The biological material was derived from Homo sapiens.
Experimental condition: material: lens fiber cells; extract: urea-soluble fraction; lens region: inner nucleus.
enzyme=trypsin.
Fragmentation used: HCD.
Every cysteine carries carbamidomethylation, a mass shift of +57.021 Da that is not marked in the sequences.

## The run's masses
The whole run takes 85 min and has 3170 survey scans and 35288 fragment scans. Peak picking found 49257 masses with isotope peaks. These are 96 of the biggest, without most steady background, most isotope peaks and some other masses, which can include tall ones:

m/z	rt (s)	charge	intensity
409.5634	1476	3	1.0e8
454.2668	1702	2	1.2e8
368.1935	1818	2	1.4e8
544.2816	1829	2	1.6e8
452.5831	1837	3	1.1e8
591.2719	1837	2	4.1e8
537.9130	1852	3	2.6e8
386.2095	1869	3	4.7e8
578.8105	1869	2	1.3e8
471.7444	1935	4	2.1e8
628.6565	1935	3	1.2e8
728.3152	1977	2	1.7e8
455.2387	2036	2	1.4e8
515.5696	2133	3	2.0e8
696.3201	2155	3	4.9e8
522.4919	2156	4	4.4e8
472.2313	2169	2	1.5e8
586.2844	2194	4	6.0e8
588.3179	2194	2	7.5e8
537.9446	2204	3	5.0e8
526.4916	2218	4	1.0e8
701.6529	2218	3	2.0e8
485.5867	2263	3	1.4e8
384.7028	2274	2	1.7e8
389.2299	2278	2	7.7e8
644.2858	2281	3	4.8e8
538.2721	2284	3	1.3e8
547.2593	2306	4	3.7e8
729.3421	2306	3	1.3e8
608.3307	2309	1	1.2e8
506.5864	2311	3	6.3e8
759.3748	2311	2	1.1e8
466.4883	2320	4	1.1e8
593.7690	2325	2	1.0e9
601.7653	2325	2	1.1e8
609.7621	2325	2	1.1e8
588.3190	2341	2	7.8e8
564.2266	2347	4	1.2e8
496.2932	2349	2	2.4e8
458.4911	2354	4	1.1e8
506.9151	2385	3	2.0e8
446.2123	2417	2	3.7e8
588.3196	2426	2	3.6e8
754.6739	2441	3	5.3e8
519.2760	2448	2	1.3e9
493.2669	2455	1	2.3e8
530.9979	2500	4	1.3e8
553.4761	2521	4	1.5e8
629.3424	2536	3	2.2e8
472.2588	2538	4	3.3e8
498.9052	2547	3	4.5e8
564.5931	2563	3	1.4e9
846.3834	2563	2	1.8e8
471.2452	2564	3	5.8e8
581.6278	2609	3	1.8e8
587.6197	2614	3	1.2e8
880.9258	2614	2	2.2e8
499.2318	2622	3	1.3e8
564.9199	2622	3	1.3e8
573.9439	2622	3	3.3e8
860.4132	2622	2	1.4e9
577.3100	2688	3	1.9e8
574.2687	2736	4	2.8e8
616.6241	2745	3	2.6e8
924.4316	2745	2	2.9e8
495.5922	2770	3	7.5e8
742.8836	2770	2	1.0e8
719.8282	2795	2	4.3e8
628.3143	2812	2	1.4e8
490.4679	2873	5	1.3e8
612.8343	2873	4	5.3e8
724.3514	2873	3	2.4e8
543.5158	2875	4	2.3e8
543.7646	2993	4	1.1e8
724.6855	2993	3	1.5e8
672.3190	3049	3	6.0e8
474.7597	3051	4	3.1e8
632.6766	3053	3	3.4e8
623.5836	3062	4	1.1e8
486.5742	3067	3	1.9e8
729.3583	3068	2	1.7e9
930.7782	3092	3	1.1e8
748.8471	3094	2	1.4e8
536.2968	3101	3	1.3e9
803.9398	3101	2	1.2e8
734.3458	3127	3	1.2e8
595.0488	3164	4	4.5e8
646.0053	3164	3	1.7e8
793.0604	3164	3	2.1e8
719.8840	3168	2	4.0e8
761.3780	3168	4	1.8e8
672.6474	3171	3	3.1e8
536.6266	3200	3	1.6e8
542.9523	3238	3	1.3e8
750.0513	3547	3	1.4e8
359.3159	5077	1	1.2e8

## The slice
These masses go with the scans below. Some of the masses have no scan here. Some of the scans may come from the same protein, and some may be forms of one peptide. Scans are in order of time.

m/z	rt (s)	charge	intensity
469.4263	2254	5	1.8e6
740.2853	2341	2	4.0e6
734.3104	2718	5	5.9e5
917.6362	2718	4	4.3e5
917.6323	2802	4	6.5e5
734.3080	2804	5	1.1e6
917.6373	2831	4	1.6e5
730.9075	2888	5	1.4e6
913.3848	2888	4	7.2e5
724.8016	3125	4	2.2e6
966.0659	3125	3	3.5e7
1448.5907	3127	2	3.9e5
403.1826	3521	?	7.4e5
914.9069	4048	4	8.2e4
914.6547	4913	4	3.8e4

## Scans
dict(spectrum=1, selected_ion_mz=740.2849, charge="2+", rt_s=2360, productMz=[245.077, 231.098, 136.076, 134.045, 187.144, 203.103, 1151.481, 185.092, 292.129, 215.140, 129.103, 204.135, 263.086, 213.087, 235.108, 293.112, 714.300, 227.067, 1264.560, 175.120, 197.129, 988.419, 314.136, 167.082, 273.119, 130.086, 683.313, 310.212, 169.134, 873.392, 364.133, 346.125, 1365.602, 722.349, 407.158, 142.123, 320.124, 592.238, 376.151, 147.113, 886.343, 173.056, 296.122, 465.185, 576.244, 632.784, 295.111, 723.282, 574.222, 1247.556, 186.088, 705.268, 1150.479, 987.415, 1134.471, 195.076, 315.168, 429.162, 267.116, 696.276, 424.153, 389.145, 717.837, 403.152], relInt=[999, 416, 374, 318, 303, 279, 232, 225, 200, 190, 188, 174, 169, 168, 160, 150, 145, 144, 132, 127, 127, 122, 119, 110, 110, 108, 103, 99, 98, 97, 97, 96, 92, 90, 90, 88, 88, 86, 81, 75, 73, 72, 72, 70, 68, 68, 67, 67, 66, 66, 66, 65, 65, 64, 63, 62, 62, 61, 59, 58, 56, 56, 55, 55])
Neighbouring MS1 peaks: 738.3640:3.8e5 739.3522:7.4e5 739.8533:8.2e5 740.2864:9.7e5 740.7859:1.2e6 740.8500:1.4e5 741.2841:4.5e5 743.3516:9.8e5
Explained peaks: y1+ +D = 134.045, y2+ +E = 263.086, y3+ +T = 364.133, y4+ +T = 465.185, b2+ +GD = 173.056, b3+ +F = 320.124, b4+ +S = 407.158, b6+ +GQ = 592.238, b7+ +M = 723.282, b8+ +Y = 886.343, y2-H2O+ = 245.077, y3-H2O+ = 346.125, b4-H2O+ = 389.145, b6-H2O+ = 574.222, b7-H2O+ = 705.268, a3+ = 292.129, internal SGQ = 273.119, internal MYE = 424.153, Imm-Y = 136.076
Sequences that fit:
#1 GDFSGQMYETTED (99%)

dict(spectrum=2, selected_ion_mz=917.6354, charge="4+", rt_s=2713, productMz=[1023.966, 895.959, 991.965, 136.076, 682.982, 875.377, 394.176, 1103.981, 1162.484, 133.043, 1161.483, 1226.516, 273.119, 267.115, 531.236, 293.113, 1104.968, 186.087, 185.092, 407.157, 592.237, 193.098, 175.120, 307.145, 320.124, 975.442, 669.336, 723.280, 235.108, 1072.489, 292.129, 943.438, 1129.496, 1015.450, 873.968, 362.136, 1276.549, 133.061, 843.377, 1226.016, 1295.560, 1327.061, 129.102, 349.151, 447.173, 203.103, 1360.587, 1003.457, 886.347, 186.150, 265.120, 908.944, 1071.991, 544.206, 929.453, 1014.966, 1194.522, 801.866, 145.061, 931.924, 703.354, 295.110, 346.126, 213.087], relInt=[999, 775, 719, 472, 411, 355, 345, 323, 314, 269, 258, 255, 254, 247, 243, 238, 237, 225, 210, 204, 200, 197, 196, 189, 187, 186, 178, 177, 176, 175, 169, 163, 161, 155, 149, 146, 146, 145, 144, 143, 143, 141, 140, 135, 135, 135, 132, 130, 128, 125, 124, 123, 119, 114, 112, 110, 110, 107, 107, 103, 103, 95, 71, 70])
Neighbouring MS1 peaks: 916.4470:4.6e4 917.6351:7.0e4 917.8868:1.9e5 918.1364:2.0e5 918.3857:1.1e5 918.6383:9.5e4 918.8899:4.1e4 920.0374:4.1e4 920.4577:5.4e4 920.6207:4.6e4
Relative to scan 1, this peptide measures about 2187.96 Da heavier. Recurring here: scan 1's b3+, b4+, b6+, b7+ and b8+.
Explained peaks: y2+ +CK = 307.145, y3+ +S = 394.176, y4+ +H = 531.236, y7+ +REI = 929.453, y12++ = 801.866, y13++ +M(ox) = 875.377, y14++ +I = 931.924, y15++ +S = 975.442, y16++ +P = 1023.966, y16+++ = 682.982, y17++ +C = 1103.981, y18++ +D = 1161.483, y19++ +E = 1226.016, y20++ +T = 1276.549, y21++ +T = 1327.061, b3+ +GDF = 320.124, b4+ +S = 407.157, b6+ +GQ = 592.237, b7+ +M = 723.280, b8+ +Y = 886.347, y1-H2O+ = 129.102, y13-CH4SO++ = 843.377, y15-CH4SO++ = 943.438, y16-CH4SO++ = 991.965, y16-H2O++ = 1014.966, y16-NH3++ = 1015.450, y18-CH4SO++ = 1129.496, a2+ = 145.061, a3+ = 292.129, internal PS = 185.092, internal GQ = 186.087, internal TT = 203.103, internal FS = 235.108, internal YE-CO = 265.120, internal MY-CO = 267.115, internal SGQ = 273.119, internal YE = 293.113, internal MY = 295.110, internal TED = 346.126, internal TTED = 447.173, Imm-C(cam) = 133.043, Imm-Y = 136.076, y19++ iso1 = 1226.516
Sequences that fit:
#1 GDFSGQMYETTEDCPSIM(ox)EQ(deam)FHMREIHSCK (85%)
#2 GDFSGQMYETTEDCPSIMEQ(deam)FHM(ox)REIHSCK (5%)

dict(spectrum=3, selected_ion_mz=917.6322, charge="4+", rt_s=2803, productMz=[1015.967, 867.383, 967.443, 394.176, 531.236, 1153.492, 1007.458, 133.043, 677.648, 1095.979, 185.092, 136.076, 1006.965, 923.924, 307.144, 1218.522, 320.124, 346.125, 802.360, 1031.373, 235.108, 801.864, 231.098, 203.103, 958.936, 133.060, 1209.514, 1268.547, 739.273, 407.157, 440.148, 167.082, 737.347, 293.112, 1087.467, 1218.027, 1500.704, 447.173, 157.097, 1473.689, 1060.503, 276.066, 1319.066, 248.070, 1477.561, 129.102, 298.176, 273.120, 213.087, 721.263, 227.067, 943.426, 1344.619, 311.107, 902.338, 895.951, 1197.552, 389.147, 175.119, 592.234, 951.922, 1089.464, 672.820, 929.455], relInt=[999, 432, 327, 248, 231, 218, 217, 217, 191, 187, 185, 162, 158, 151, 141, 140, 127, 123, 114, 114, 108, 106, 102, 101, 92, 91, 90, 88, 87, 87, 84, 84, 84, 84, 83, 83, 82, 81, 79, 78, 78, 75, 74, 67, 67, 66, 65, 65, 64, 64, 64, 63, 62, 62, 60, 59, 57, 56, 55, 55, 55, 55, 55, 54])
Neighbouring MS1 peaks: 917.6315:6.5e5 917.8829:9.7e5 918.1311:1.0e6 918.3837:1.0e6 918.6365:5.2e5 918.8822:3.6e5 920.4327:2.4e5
Same precursor as scan 2, but 2 min later. A modification may sit on another residue here, which would move the fragments between the two sites. Recurring here: that scan's b3+, b4+, b6+, y2+, y3+, y4+, y7+ and y12++.
Explained peaks: y2+ +CK = 307.144, y3+ +S = 394.176, y4+ +H = 531.236, y7+ +REI = 929.455, y8+ +M = 1060.503, y9+ +H = 1197.552, y10+ +F = 1344.619, y10++ = 672.820, y11+ +Q(deam) = 1473.689, y11++ = 737.347, y12++ +E = 801.864, y13++ +M = 867.383, y14++ +I = 923.924, y15++ +S = 967.443, y16++ +P = 1015.967, y16+++ = 677.648, y17++ +C = 1095.979, y18++ +D = 1153.492, y19++ +E = 1218.027, y20++ +T = 1268.547, y21++ +T = 1319.066, b3+ +GDF = 320.124, b4+ +S = 407.157, b6+ +GQ = 592.234, b7+ +M(ox) = 739.273, b8+ +Y = 902.338, b9+ +E = 1031.373, b13+ = 1477.561, y1-H2O+ = 129.102, y15-NH3++ = 958.936, y16-H2O++ = 1006.965, y16-NH3++ = 1007.458, y17-NH3++ = 1087.467, y19-NH3++ = 1209.514, b4-H2O+ = 389.147, b7-H2O+ = 721.263, internal PS-CO = 157.097, internal PS-H2O = 167.082, internal PS = 185.092, internal TT = 203.103, internal ET-H2O = 213.087, internal ET = 231.098, internal FS = 235.108, internal SC = 248.070, internal SGQ = 273.120, internal DC = 276.066, internal YE = 293.112, internal PSI = 298.176, internal M(ox)Y = 311.107, internal TED = 346.125, internal M(ox)YE = 440.148, internal TTED = 447.173, Imm-C(cam) = 133.043, Imm-Y = 136.076, y12++ iso1 = 802.360, y19++ iso1 = 1218.522
Sequences that fit:
#1 GDFSGQM(ox)YETTEDCPSIMEQ(deam)FHMREIHSCK (99%)

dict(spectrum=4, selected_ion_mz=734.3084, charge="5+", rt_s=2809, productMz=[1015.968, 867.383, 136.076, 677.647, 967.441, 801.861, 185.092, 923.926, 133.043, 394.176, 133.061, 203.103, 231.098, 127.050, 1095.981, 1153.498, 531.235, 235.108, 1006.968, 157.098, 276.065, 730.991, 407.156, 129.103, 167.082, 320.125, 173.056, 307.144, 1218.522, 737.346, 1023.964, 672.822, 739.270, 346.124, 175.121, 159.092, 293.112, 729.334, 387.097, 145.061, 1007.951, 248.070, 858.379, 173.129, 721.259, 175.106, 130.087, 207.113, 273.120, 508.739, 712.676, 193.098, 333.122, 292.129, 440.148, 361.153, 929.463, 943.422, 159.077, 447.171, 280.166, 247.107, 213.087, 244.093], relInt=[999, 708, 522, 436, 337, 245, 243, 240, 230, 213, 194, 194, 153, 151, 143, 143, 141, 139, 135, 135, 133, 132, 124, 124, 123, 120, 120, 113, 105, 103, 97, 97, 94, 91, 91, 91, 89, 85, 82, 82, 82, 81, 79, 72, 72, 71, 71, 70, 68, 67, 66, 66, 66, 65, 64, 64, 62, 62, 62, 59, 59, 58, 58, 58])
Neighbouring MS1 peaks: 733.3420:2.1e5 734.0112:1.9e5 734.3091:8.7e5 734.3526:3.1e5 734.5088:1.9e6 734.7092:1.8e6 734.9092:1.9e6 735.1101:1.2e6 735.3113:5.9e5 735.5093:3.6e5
Same neutral mass as scan 3, at another charge and at about the same time. Shared peaks include scan 3's y12++, y13++, y14++, y15++, y16++, y16+++, y17++ and y18++.
Explained peaks: y2+ +CK = 307.144, y3+ +S = 394.176, y4+ +H = 531.235, y7+ +REI = 929.463, y10++ +FHM = 672.822, y11++ +Q(deam) = 737.346, y12++ +E = 801.861, y13++ +M = 867.383, y14++ +I = 923.926, y15++ +S = 967.441, y16++ +P = 1015.968, y16+++ = 677.647, y17++ +C = 1095.981, y17+++ = 730.991, y18++ +D = 1153.498, b2+ +GD = 173.056, b3+ +F = 320.125, b4+ +S = 407.156, b7+ +GQM(ox) = 739.270, y1-H2O+ = 129.103, y1-NH3+ = 130.087, y13-H2O++ = 858.379, y16-H2O++ = 1006.968, b7-H2O+ = 721.259, a2+ = 145.061, a3+ = 292.129, internal PS-CO = 157.098, internal PS-H2O = 167.082, internal PS = 185.092, internal TT = 203.103, internal FS-CO = 207.113, internal ET-H2O = 213.087, internal ET = 231.098, internal FS = 235.108, internal SC = 248.070, internal SGQ = 273.120, internal DC = 276.065, internal YE = 293.112, internal GQM(ox) = 333.122, internal TED = 346.124, internal M(ox)YE = 440.148, internal TTED = 447.171, Imm-C(cam) = 133.043, Imm-Y = 136.076
Sequences that fit:
#1 GDFSGQM(ox)YETTEDCPSIMEQ(deam)FHMREIHSCK (98%)

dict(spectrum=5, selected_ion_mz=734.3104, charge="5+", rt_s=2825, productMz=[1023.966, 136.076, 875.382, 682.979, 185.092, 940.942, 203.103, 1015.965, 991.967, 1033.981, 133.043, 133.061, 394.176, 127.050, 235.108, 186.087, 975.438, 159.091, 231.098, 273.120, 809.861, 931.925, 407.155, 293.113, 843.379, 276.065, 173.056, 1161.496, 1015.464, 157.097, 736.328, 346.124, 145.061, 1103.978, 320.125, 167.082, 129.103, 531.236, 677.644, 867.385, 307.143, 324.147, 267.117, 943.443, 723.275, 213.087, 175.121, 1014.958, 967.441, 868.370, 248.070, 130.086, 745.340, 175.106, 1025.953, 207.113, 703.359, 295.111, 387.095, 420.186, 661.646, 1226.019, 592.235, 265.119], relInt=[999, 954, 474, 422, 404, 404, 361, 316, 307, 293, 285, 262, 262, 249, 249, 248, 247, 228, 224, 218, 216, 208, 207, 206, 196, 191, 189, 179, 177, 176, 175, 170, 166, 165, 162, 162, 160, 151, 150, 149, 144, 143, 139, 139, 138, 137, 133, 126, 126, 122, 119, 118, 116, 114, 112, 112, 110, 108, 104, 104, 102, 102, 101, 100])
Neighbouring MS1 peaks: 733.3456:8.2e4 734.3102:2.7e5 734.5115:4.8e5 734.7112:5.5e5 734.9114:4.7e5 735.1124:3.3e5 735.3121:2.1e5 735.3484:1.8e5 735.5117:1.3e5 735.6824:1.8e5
The same neutral mass as scan 2, in a different charge state, but 2 min later. A modification may sit on another residue here, which would move the fragments between the two sites. Recurring here: that scan's y13++, y14++, y15++, y16++, y16+++, y17++, y18++ and y19++.
Explained peaks: y2+ +CK = 307.143, y3+ +S = 394.176, y4+ +H = 531.236, y11++ = 745.340, y12++ +E = 809.861, y13++ +M = 875.382, y14++ +I = 931.925, y15++ +S = 975.438, y16++ +P = 1023.966, y16+++ = 682.979, y17++ +C = 1103.978, y17+++ = 736.328, y18++ +D = 1161.496, y19++ +E = 1226.019, b2+ +GD = 173.056, b3+ +F = 320.125, b4+ +S = 407.155, b6+ +GQ = 592.235, b7+ +M = 723.275, y1-H2O+ = 129.103, y1-NH3+ = 130.086, y13-CH4SO++ = 843.379, y15-CH4SO++ = 943.443, y16-CH4SO++ = 991.967, y16-H2O++ = 1014.958, a2+ = 145.061, internal PS-CO = 157.097, internal PS-H2O = 167.082, internal PS = 185.092, internal GQ = 186.087, internal TT = 203.103, internal FS-CO = 207.113, internal ET-H2O = 213.087, internal ET = 231.098, internal FS = 235.108, internal SC = 248.070, internal YE-CO = 265.119, internal MY-CO = 267.117, internal SGQ = 273.120, internal DC = 276.065, internal YE = 293.113, internal MY = 295.111, internal TED = 346.124, internal FSGQ = 420.186, Imm-C(cam) = 133.043, Imm-Y = 136.076, y16-H2O++ iso1 = 1015.464, y16-H2O++ iso2 = 1015.965
Sequences that fit:
#1 GDFSGQMYETTEDCPSIMEQ(deam)FHM(ox)REIHSCK (80%)
#2 GDFSGQMYETTEDCPSIMEQ(deam)FH(ox)MREIHSCK (10%)

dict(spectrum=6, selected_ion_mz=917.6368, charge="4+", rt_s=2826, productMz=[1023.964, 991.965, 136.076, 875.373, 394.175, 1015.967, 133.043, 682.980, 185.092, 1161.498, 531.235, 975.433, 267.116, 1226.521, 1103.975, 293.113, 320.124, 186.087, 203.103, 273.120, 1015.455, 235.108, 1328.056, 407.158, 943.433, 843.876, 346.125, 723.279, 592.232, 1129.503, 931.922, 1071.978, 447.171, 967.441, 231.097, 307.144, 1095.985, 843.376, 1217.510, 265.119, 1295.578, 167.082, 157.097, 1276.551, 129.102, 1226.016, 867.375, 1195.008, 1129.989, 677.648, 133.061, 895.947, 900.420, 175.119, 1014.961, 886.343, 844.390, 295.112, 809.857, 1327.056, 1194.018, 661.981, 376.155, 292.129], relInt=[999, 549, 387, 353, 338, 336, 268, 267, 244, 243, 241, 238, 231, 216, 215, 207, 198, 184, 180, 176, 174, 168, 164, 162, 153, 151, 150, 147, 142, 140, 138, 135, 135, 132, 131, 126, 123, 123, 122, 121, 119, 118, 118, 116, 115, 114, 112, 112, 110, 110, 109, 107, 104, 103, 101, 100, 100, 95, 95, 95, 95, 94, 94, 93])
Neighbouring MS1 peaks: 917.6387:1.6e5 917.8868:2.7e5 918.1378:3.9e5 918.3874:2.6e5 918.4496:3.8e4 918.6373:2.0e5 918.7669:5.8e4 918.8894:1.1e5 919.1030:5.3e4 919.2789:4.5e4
The same precursor as scan 2, but 2 min later. A modification may sit on another residue here, which would move the fragments between the two sites. Recurring here: that scan's y15++, y16++, y16+++, y17++, y18++, y19++, y20++ and y21++.
Explained peaks: y2+ +CK = 307.144, y3+ +S = 394.175, y4+ +H = 531.235, y12++ = 809.857, y13++ +M = 875.373, y14++ +I = 931.922, y15++ +S = 975.433, y16++ +P = 1023.964, y16+++ = 682.980, y17++ +C = 1103.975, y18++ +D = 1161.498, y19++ +E = 1226.016, y20++ +T = 1276.551, y21++ +T = 1327.056, b3+ +GDF = 320.124, b4+ +S = 407.158, b6+ +GQ = 592.232, b7+ +M = 723.279, b8+ +Y = 886.343, y1-H2O+ = 129.102, y13-CH4SO++ = 843.376, y15-CH4SO++ = 943.433, y16-CH4SO++ = 991.965, y16-H2O++ = 1014.961, y16-NH3++ = 1015.455, y17-CH4SO++ = 1071.978, y19-CH4SO++ = 1194.018, y19-NH3++ = 1217.510, a3+ = 292.129, internal PS-CO = 157.097, internal PS-H2O = 167.082, internal PS = 185.092, internal GQ = 186.087, internal TT = 203.103, internal ET = 231.097, internal FS = 235.108, internal YE-CO = 265.119, internal MY-CO = 267.116, internal SGQ = 273.120, internal YE = 293.113, internal MY = 295.112, internal TED = 346.125, internal TTED = 447.171, Imm-C(cam) = 133.043, Imm-Y = 136.076, y13-CH4SO++ iso1 = 843.876, y19++ iso1 = 1226.521
Sequences that fit:
#1 GDFSGQMYETTEDCPSIMEQ(deam)FHM(ox)REIHSCK (75%)
#2 GDFSGQMYETTEDCPSIMEQ(deam)FH(ox)MREIHSCK (10%)
#3 something else (15%)

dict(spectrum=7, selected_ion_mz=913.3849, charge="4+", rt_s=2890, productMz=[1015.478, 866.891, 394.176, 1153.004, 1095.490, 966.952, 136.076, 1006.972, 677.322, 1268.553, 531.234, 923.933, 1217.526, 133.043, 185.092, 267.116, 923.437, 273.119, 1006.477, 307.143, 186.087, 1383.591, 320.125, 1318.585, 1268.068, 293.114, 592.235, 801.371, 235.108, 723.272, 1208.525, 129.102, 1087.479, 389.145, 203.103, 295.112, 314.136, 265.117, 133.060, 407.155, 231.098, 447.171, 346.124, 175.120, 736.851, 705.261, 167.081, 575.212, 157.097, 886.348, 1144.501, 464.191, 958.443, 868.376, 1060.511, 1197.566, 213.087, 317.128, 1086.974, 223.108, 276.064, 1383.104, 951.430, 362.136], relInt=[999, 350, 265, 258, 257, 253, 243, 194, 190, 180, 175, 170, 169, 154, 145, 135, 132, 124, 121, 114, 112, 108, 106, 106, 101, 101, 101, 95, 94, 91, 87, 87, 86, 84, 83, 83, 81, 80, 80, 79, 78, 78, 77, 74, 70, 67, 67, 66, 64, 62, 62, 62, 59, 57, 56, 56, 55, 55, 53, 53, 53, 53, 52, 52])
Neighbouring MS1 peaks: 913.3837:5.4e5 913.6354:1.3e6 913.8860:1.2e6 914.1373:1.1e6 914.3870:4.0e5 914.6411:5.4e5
Compared with scan 1, this peptide measures about 2170.96 Da heavier. Shared peaks include scan 1's b3+, b4+, b6+, b7+ and b8+.
Explained peaks: y2+ +CK = 307.143, y3+ +S = 394.176, y4+ +H = 531.234, y8+ = 1060.511, y9+ +H = 1197.566, y11++ +QF = 736.851, y12++ +E = 801.371, y13++ +M = 866.891, y14++ +I = 923.437, y15++ +S = 966.952, y16++ +P = 1015.478, y16+++ = 677.322, y17++ +C = 1095.490, y18++ +D = 1153.004, y19++ +E = 1217.526, y20++ +T = 1268.068, y21++ +T = 1318.585, y22++ +E = 1383.104, b3+ +GDF = 320.125, b4+ +S = 407.155, b6+ +GQ = 592.235, b7+ +M = 723.272, b8+ +Y = 886.348, y1-H2O+ = 129.102, y15-NH3++ = 958.443, y16-H2O++ = 1006.477, y16-NH3++ = 1006.972, y17-NH3++ = 1086.974, y18-NH3++ = 1144.501, y19-H2O++ = 1208.525, b4-H2O+ = 389.145, b6-NH3+ = 575.212, b7-H2O+ = 705.261, internal PS-CO = 157.097, internal PS-H2O = 167.081, internal PS = 185.092, internal GQ = 186.087, internal TT = 203.103, internal ET-H2O = 213.087, internal ET = 231.098, internal FS = 235.108, internal YE-CO = 265.117, internal MY-CO = 267.116, internal SGQ = 273.119, internal DC = 276.064, internal YE = 293.114, internal MY = 295.112, internal GQM = 317.128, internal TED = 346.124, internal TTED = 447.171, Imm-C(cam) = 133.043, Imm-Y = 136.076, y14++ iso1 = 923.933, y17-NH3++ iso1 = 1087.479
Sequences that fit:
#1 GDFSGQMYETTEDCPSIMEQFHMREIHSCK (99%)

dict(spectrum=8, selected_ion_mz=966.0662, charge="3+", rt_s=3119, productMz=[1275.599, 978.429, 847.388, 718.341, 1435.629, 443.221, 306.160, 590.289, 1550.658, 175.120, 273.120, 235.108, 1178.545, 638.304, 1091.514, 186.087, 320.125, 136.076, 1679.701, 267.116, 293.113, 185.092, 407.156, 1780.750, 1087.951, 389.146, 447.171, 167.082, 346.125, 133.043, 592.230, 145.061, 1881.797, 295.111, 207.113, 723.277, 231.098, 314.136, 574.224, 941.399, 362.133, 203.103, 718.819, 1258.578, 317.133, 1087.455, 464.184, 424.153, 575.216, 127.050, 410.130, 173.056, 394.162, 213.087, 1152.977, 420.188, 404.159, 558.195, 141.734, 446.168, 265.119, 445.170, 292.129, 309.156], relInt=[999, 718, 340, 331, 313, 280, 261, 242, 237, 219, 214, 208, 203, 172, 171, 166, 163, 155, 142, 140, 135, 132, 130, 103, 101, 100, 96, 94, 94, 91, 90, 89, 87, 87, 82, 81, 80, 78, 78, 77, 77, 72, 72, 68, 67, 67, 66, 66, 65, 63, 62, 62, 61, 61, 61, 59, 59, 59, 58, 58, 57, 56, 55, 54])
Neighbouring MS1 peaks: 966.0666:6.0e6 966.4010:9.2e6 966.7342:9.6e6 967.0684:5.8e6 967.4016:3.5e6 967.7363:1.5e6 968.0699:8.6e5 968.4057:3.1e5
Against scan 7, the neutral mass is about 754.33 Da lighter. The peaks in common include scan 7's b3+, b4+ and b7+. Shifted by that mass, divided by the ion's charge: that scan's y9+ to 443.221 (y3+ here), y16++ to 638.304 (y10++ here), y21++ to 941.399 (y15++ here).
Explained peaks: y1+ +R = 175.120, y2+ +M = 306.160, y3+ +H = 443.221, y4+ +F = 590.289, y5+ +Q = 718.341, y6+ +E = 847.388, y7+ +M = 978.429, y8+ +I = 1091.514, y9+ +S = 1178.545, y10+ +P = 1275.599, y10++ = 638.304, y11+ +C = 1435.629, y12+ +D = 1550.658, y13+ +E = 1679.701, y14+ +T = 1780.750, y15+ +T = 1881.797, y15++ = 941.399, y17++ +YE = 1087.455, y18++ +M = 1152.977, b2+ +GD = 173.056, b3+ +F = 320.125, b4+ +S = 407.156, b7+ +GQM = 723.277, y10-NH3+ = 1258.578, b4-H2O+ = 389.146, b5-H2O+ = 446.168, b6-H2O+ = 574.224, b6-NH3+ = 575.216, a2+ = 145.061, a3+ = 292.129, internal PS-H2O = 167.082, internal PS = 185.092, internal GQ = 186.087, internal TT = 203.103, internal FS-CO = 207.113, internal ET-H2O = 213.087, internal ET = 231.098, internal FS = 235.108, internal YE-CO = 265.119, internal MY-CO = 267.116, internal SGQ = 273.120, internal YE = 293.113, internal MY = 295.111, internal TED = 346.125, internal YET = 394.162, internal SGQM = 404.159, internal FSGQ = 420.188, internal MYE = 424.153, internal TTED = 447.171, Imm-C(cam) = 133.043, Imm-Y = 136.076, y17++ iso1 = 1087.951
Sequences that fit:
#1 GDFSGQMYETTEDCPSIMEQFHMR (99%)

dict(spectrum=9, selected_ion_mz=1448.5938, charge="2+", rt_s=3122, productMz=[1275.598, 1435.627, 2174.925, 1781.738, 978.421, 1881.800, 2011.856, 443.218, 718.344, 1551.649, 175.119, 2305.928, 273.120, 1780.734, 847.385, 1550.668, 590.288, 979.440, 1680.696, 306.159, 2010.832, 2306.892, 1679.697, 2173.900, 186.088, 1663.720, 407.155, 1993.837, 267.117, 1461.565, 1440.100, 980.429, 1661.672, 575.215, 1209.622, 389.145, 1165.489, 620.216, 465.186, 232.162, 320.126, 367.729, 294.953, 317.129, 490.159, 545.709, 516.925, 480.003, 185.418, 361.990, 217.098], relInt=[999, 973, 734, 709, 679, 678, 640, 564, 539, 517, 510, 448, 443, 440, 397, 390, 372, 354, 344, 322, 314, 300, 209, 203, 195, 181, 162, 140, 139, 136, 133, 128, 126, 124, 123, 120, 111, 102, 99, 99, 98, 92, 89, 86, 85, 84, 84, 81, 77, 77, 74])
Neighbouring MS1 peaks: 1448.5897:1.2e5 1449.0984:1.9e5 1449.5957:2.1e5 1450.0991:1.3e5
Same neutral mass as scan 8, in a different charge state and at about the same time. Recurring here: scan 8's y6+, y7+, y10+, y11+, y12+, y13+, y14+ and y15+.
Explained peaks: y1+ +R = 175.119, y2+ +M = 306.159, y3+ +H = 443.218, y4+ +F = 590.288, y5+ +Q = 718.344, y6+ +E = 847.385, y7+ +M = 978.421, y10+ +PSI = 1275.598, y11+ +C = 1435.627, y12+ +D = 1550.668, y13+ +E = 1679.697, y14+ +T = 1780.734, y15+ +T = 1881.800, y16+ +E = 2010.832, y17+ +Y = 2173.900, b3+ +GDF = 320.126, b4+ +S = 407.155, b20+ = 2306.892, y13-H2O+ = 1661.672, b4-H2O+ = 389.145, b6-NH3+ = 575.215, internal GQ = 186.088, internal SGQ = 273.120, internal GQM = 317.129, y13+ iso1 = 1680.696, y14+ iso1 = 1781.738
Sequences that fit:
#1 GDFSGQMYETTEDCPSIMEQFHMR (99%)

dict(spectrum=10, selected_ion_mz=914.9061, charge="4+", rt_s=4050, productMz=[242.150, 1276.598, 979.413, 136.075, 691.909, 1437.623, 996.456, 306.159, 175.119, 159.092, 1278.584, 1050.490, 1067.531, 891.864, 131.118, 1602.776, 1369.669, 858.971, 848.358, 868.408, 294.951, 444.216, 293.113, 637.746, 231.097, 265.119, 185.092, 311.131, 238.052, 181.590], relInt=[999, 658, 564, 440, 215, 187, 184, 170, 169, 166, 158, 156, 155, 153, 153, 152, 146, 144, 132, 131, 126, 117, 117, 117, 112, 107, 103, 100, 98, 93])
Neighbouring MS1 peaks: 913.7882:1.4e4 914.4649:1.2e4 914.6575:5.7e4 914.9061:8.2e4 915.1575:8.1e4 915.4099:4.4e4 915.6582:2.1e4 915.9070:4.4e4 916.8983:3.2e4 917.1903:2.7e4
Explained peaks: y1+ +R = 175.119, y2+ +M = 306.159, y7+ = 979.413, b2+ +IQ = 242.150, internal PS = 185.092, internal ET = 231.097, internal YE-CO = 265.119, internal YE = 293.113, Imm-Y = 136.075
Sequences that fit:
#1 IQIFEKGDFSGQMYETTEDCPSIMEQ(deam)FHMR with an M+1 precursor (55%)
#2 something else (45%)

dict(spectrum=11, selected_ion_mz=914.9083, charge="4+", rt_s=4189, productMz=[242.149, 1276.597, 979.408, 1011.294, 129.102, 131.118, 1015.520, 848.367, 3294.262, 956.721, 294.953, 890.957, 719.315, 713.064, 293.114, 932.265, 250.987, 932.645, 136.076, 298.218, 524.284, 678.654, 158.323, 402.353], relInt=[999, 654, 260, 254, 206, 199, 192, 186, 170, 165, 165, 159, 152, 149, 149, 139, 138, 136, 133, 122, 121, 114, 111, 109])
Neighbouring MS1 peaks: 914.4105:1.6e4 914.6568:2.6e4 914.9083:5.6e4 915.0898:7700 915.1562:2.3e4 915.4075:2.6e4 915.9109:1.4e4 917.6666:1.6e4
Explained peaks: y6+ = 848.367, y7+ +M = 979.408, y10+ +PSI = 1276.597, b2+ +IQ = 242.149, internal YE = 293.114, Imm-Y = 136.076
Sequences that fit:
#1 IQIFEKGDFSGQMYETTEDCPSIMEQ(deam)FHMR with an M+1 precursor (60%)
#2 something else (40%)

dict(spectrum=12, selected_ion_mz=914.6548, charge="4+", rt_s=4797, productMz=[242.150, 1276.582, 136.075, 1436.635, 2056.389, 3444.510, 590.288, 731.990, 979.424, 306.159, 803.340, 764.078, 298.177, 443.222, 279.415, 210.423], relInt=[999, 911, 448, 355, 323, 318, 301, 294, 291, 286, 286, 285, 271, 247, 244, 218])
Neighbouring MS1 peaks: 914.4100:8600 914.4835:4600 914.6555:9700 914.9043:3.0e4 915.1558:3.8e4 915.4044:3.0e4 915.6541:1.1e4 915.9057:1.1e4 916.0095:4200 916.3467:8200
Compared with scan 8, the neutral mass is about 759.41 Da heavier. The peaks in common include that scan's y2+, y3+ and y4+.
Explained peaks: y2+ +MR = 306.159, y3+ +H = 443.222, y4+ +F = 590.288, y7+ +MEQ(deam) = 979.424, y10+ +PSI = 1276.582, y11+ +C = 1436.635, b2+ +IQ = 242.150, internal PSI = 298.177, Imm-Y = 136.075
Sequences that fit:
#1 IQIFEKGDFSGQMYETTEDCPSIMEQ(deam)FHMR (55%)
#2 something else (45%)

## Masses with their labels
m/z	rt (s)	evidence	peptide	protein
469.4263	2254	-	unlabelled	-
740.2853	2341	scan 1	GDFSGQMYETTED	CRYGS
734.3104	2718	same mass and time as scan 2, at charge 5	GDFSGQMYETTEDCPSIM(ox)EQ(deam)FHMREIHSCK (site uncertain)	CRYGS
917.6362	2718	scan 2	GDFSGQMYETTEDCPSIM(ox)EQ(deam)FHMREIHSCK (site uncertain)	CRYGS
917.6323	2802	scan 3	GDFSGQM(ox)YETTEDCPSIMEQ(deam)FHMREIHSCK	CRYGS
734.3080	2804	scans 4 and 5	GDFSGQM(ox)YETTEDCPSIMEQ(deam)FHMREIHSCK	CRYGS
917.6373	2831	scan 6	GDFSGQMYETTEDCPSIMEQ(deam)FHM(ox)REIHSCK (site uncertain)	CRYGS
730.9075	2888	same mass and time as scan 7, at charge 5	GDFSGQMYETTEDCPSIMEQFHMREIHSCK	CRYGS
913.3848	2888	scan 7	GDFSGQMYETTEDCPSIMEQFHMREIHSCK	CRYGS
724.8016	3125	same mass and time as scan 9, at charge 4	GDFSGQMYETTEDCPSIMEQFHMR	CRYGS
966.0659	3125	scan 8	GDFSGQMYETTEDCPSIMEQFHMR	CRYGS
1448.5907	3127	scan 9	GDFSGQMYETTEDCPSIMEQFHMR	CRYGS
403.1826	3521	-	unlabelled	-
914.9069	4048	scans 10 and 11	IQIFEKGDFSGQMYETTEDCPSIMEQ(deam)FHMR with an M+1 precursor (uncertain)	CRYGS, if the peptide is right
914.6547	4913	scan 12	IQIFEKGDFSGQMYETTEDCPSIMEQ(deam)FHMR (uncertain)	CRYGS, if the peptide is right

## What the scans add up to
- Scans 1, 2, 3, 4, 5, 6, 7, 8 and 9: 3 peptides of Gamma-crystallin S (CRYGS, P22914). These scans cover residues 102-131 of its 178 residues. Scans 10, 11 and 12 may belong here too.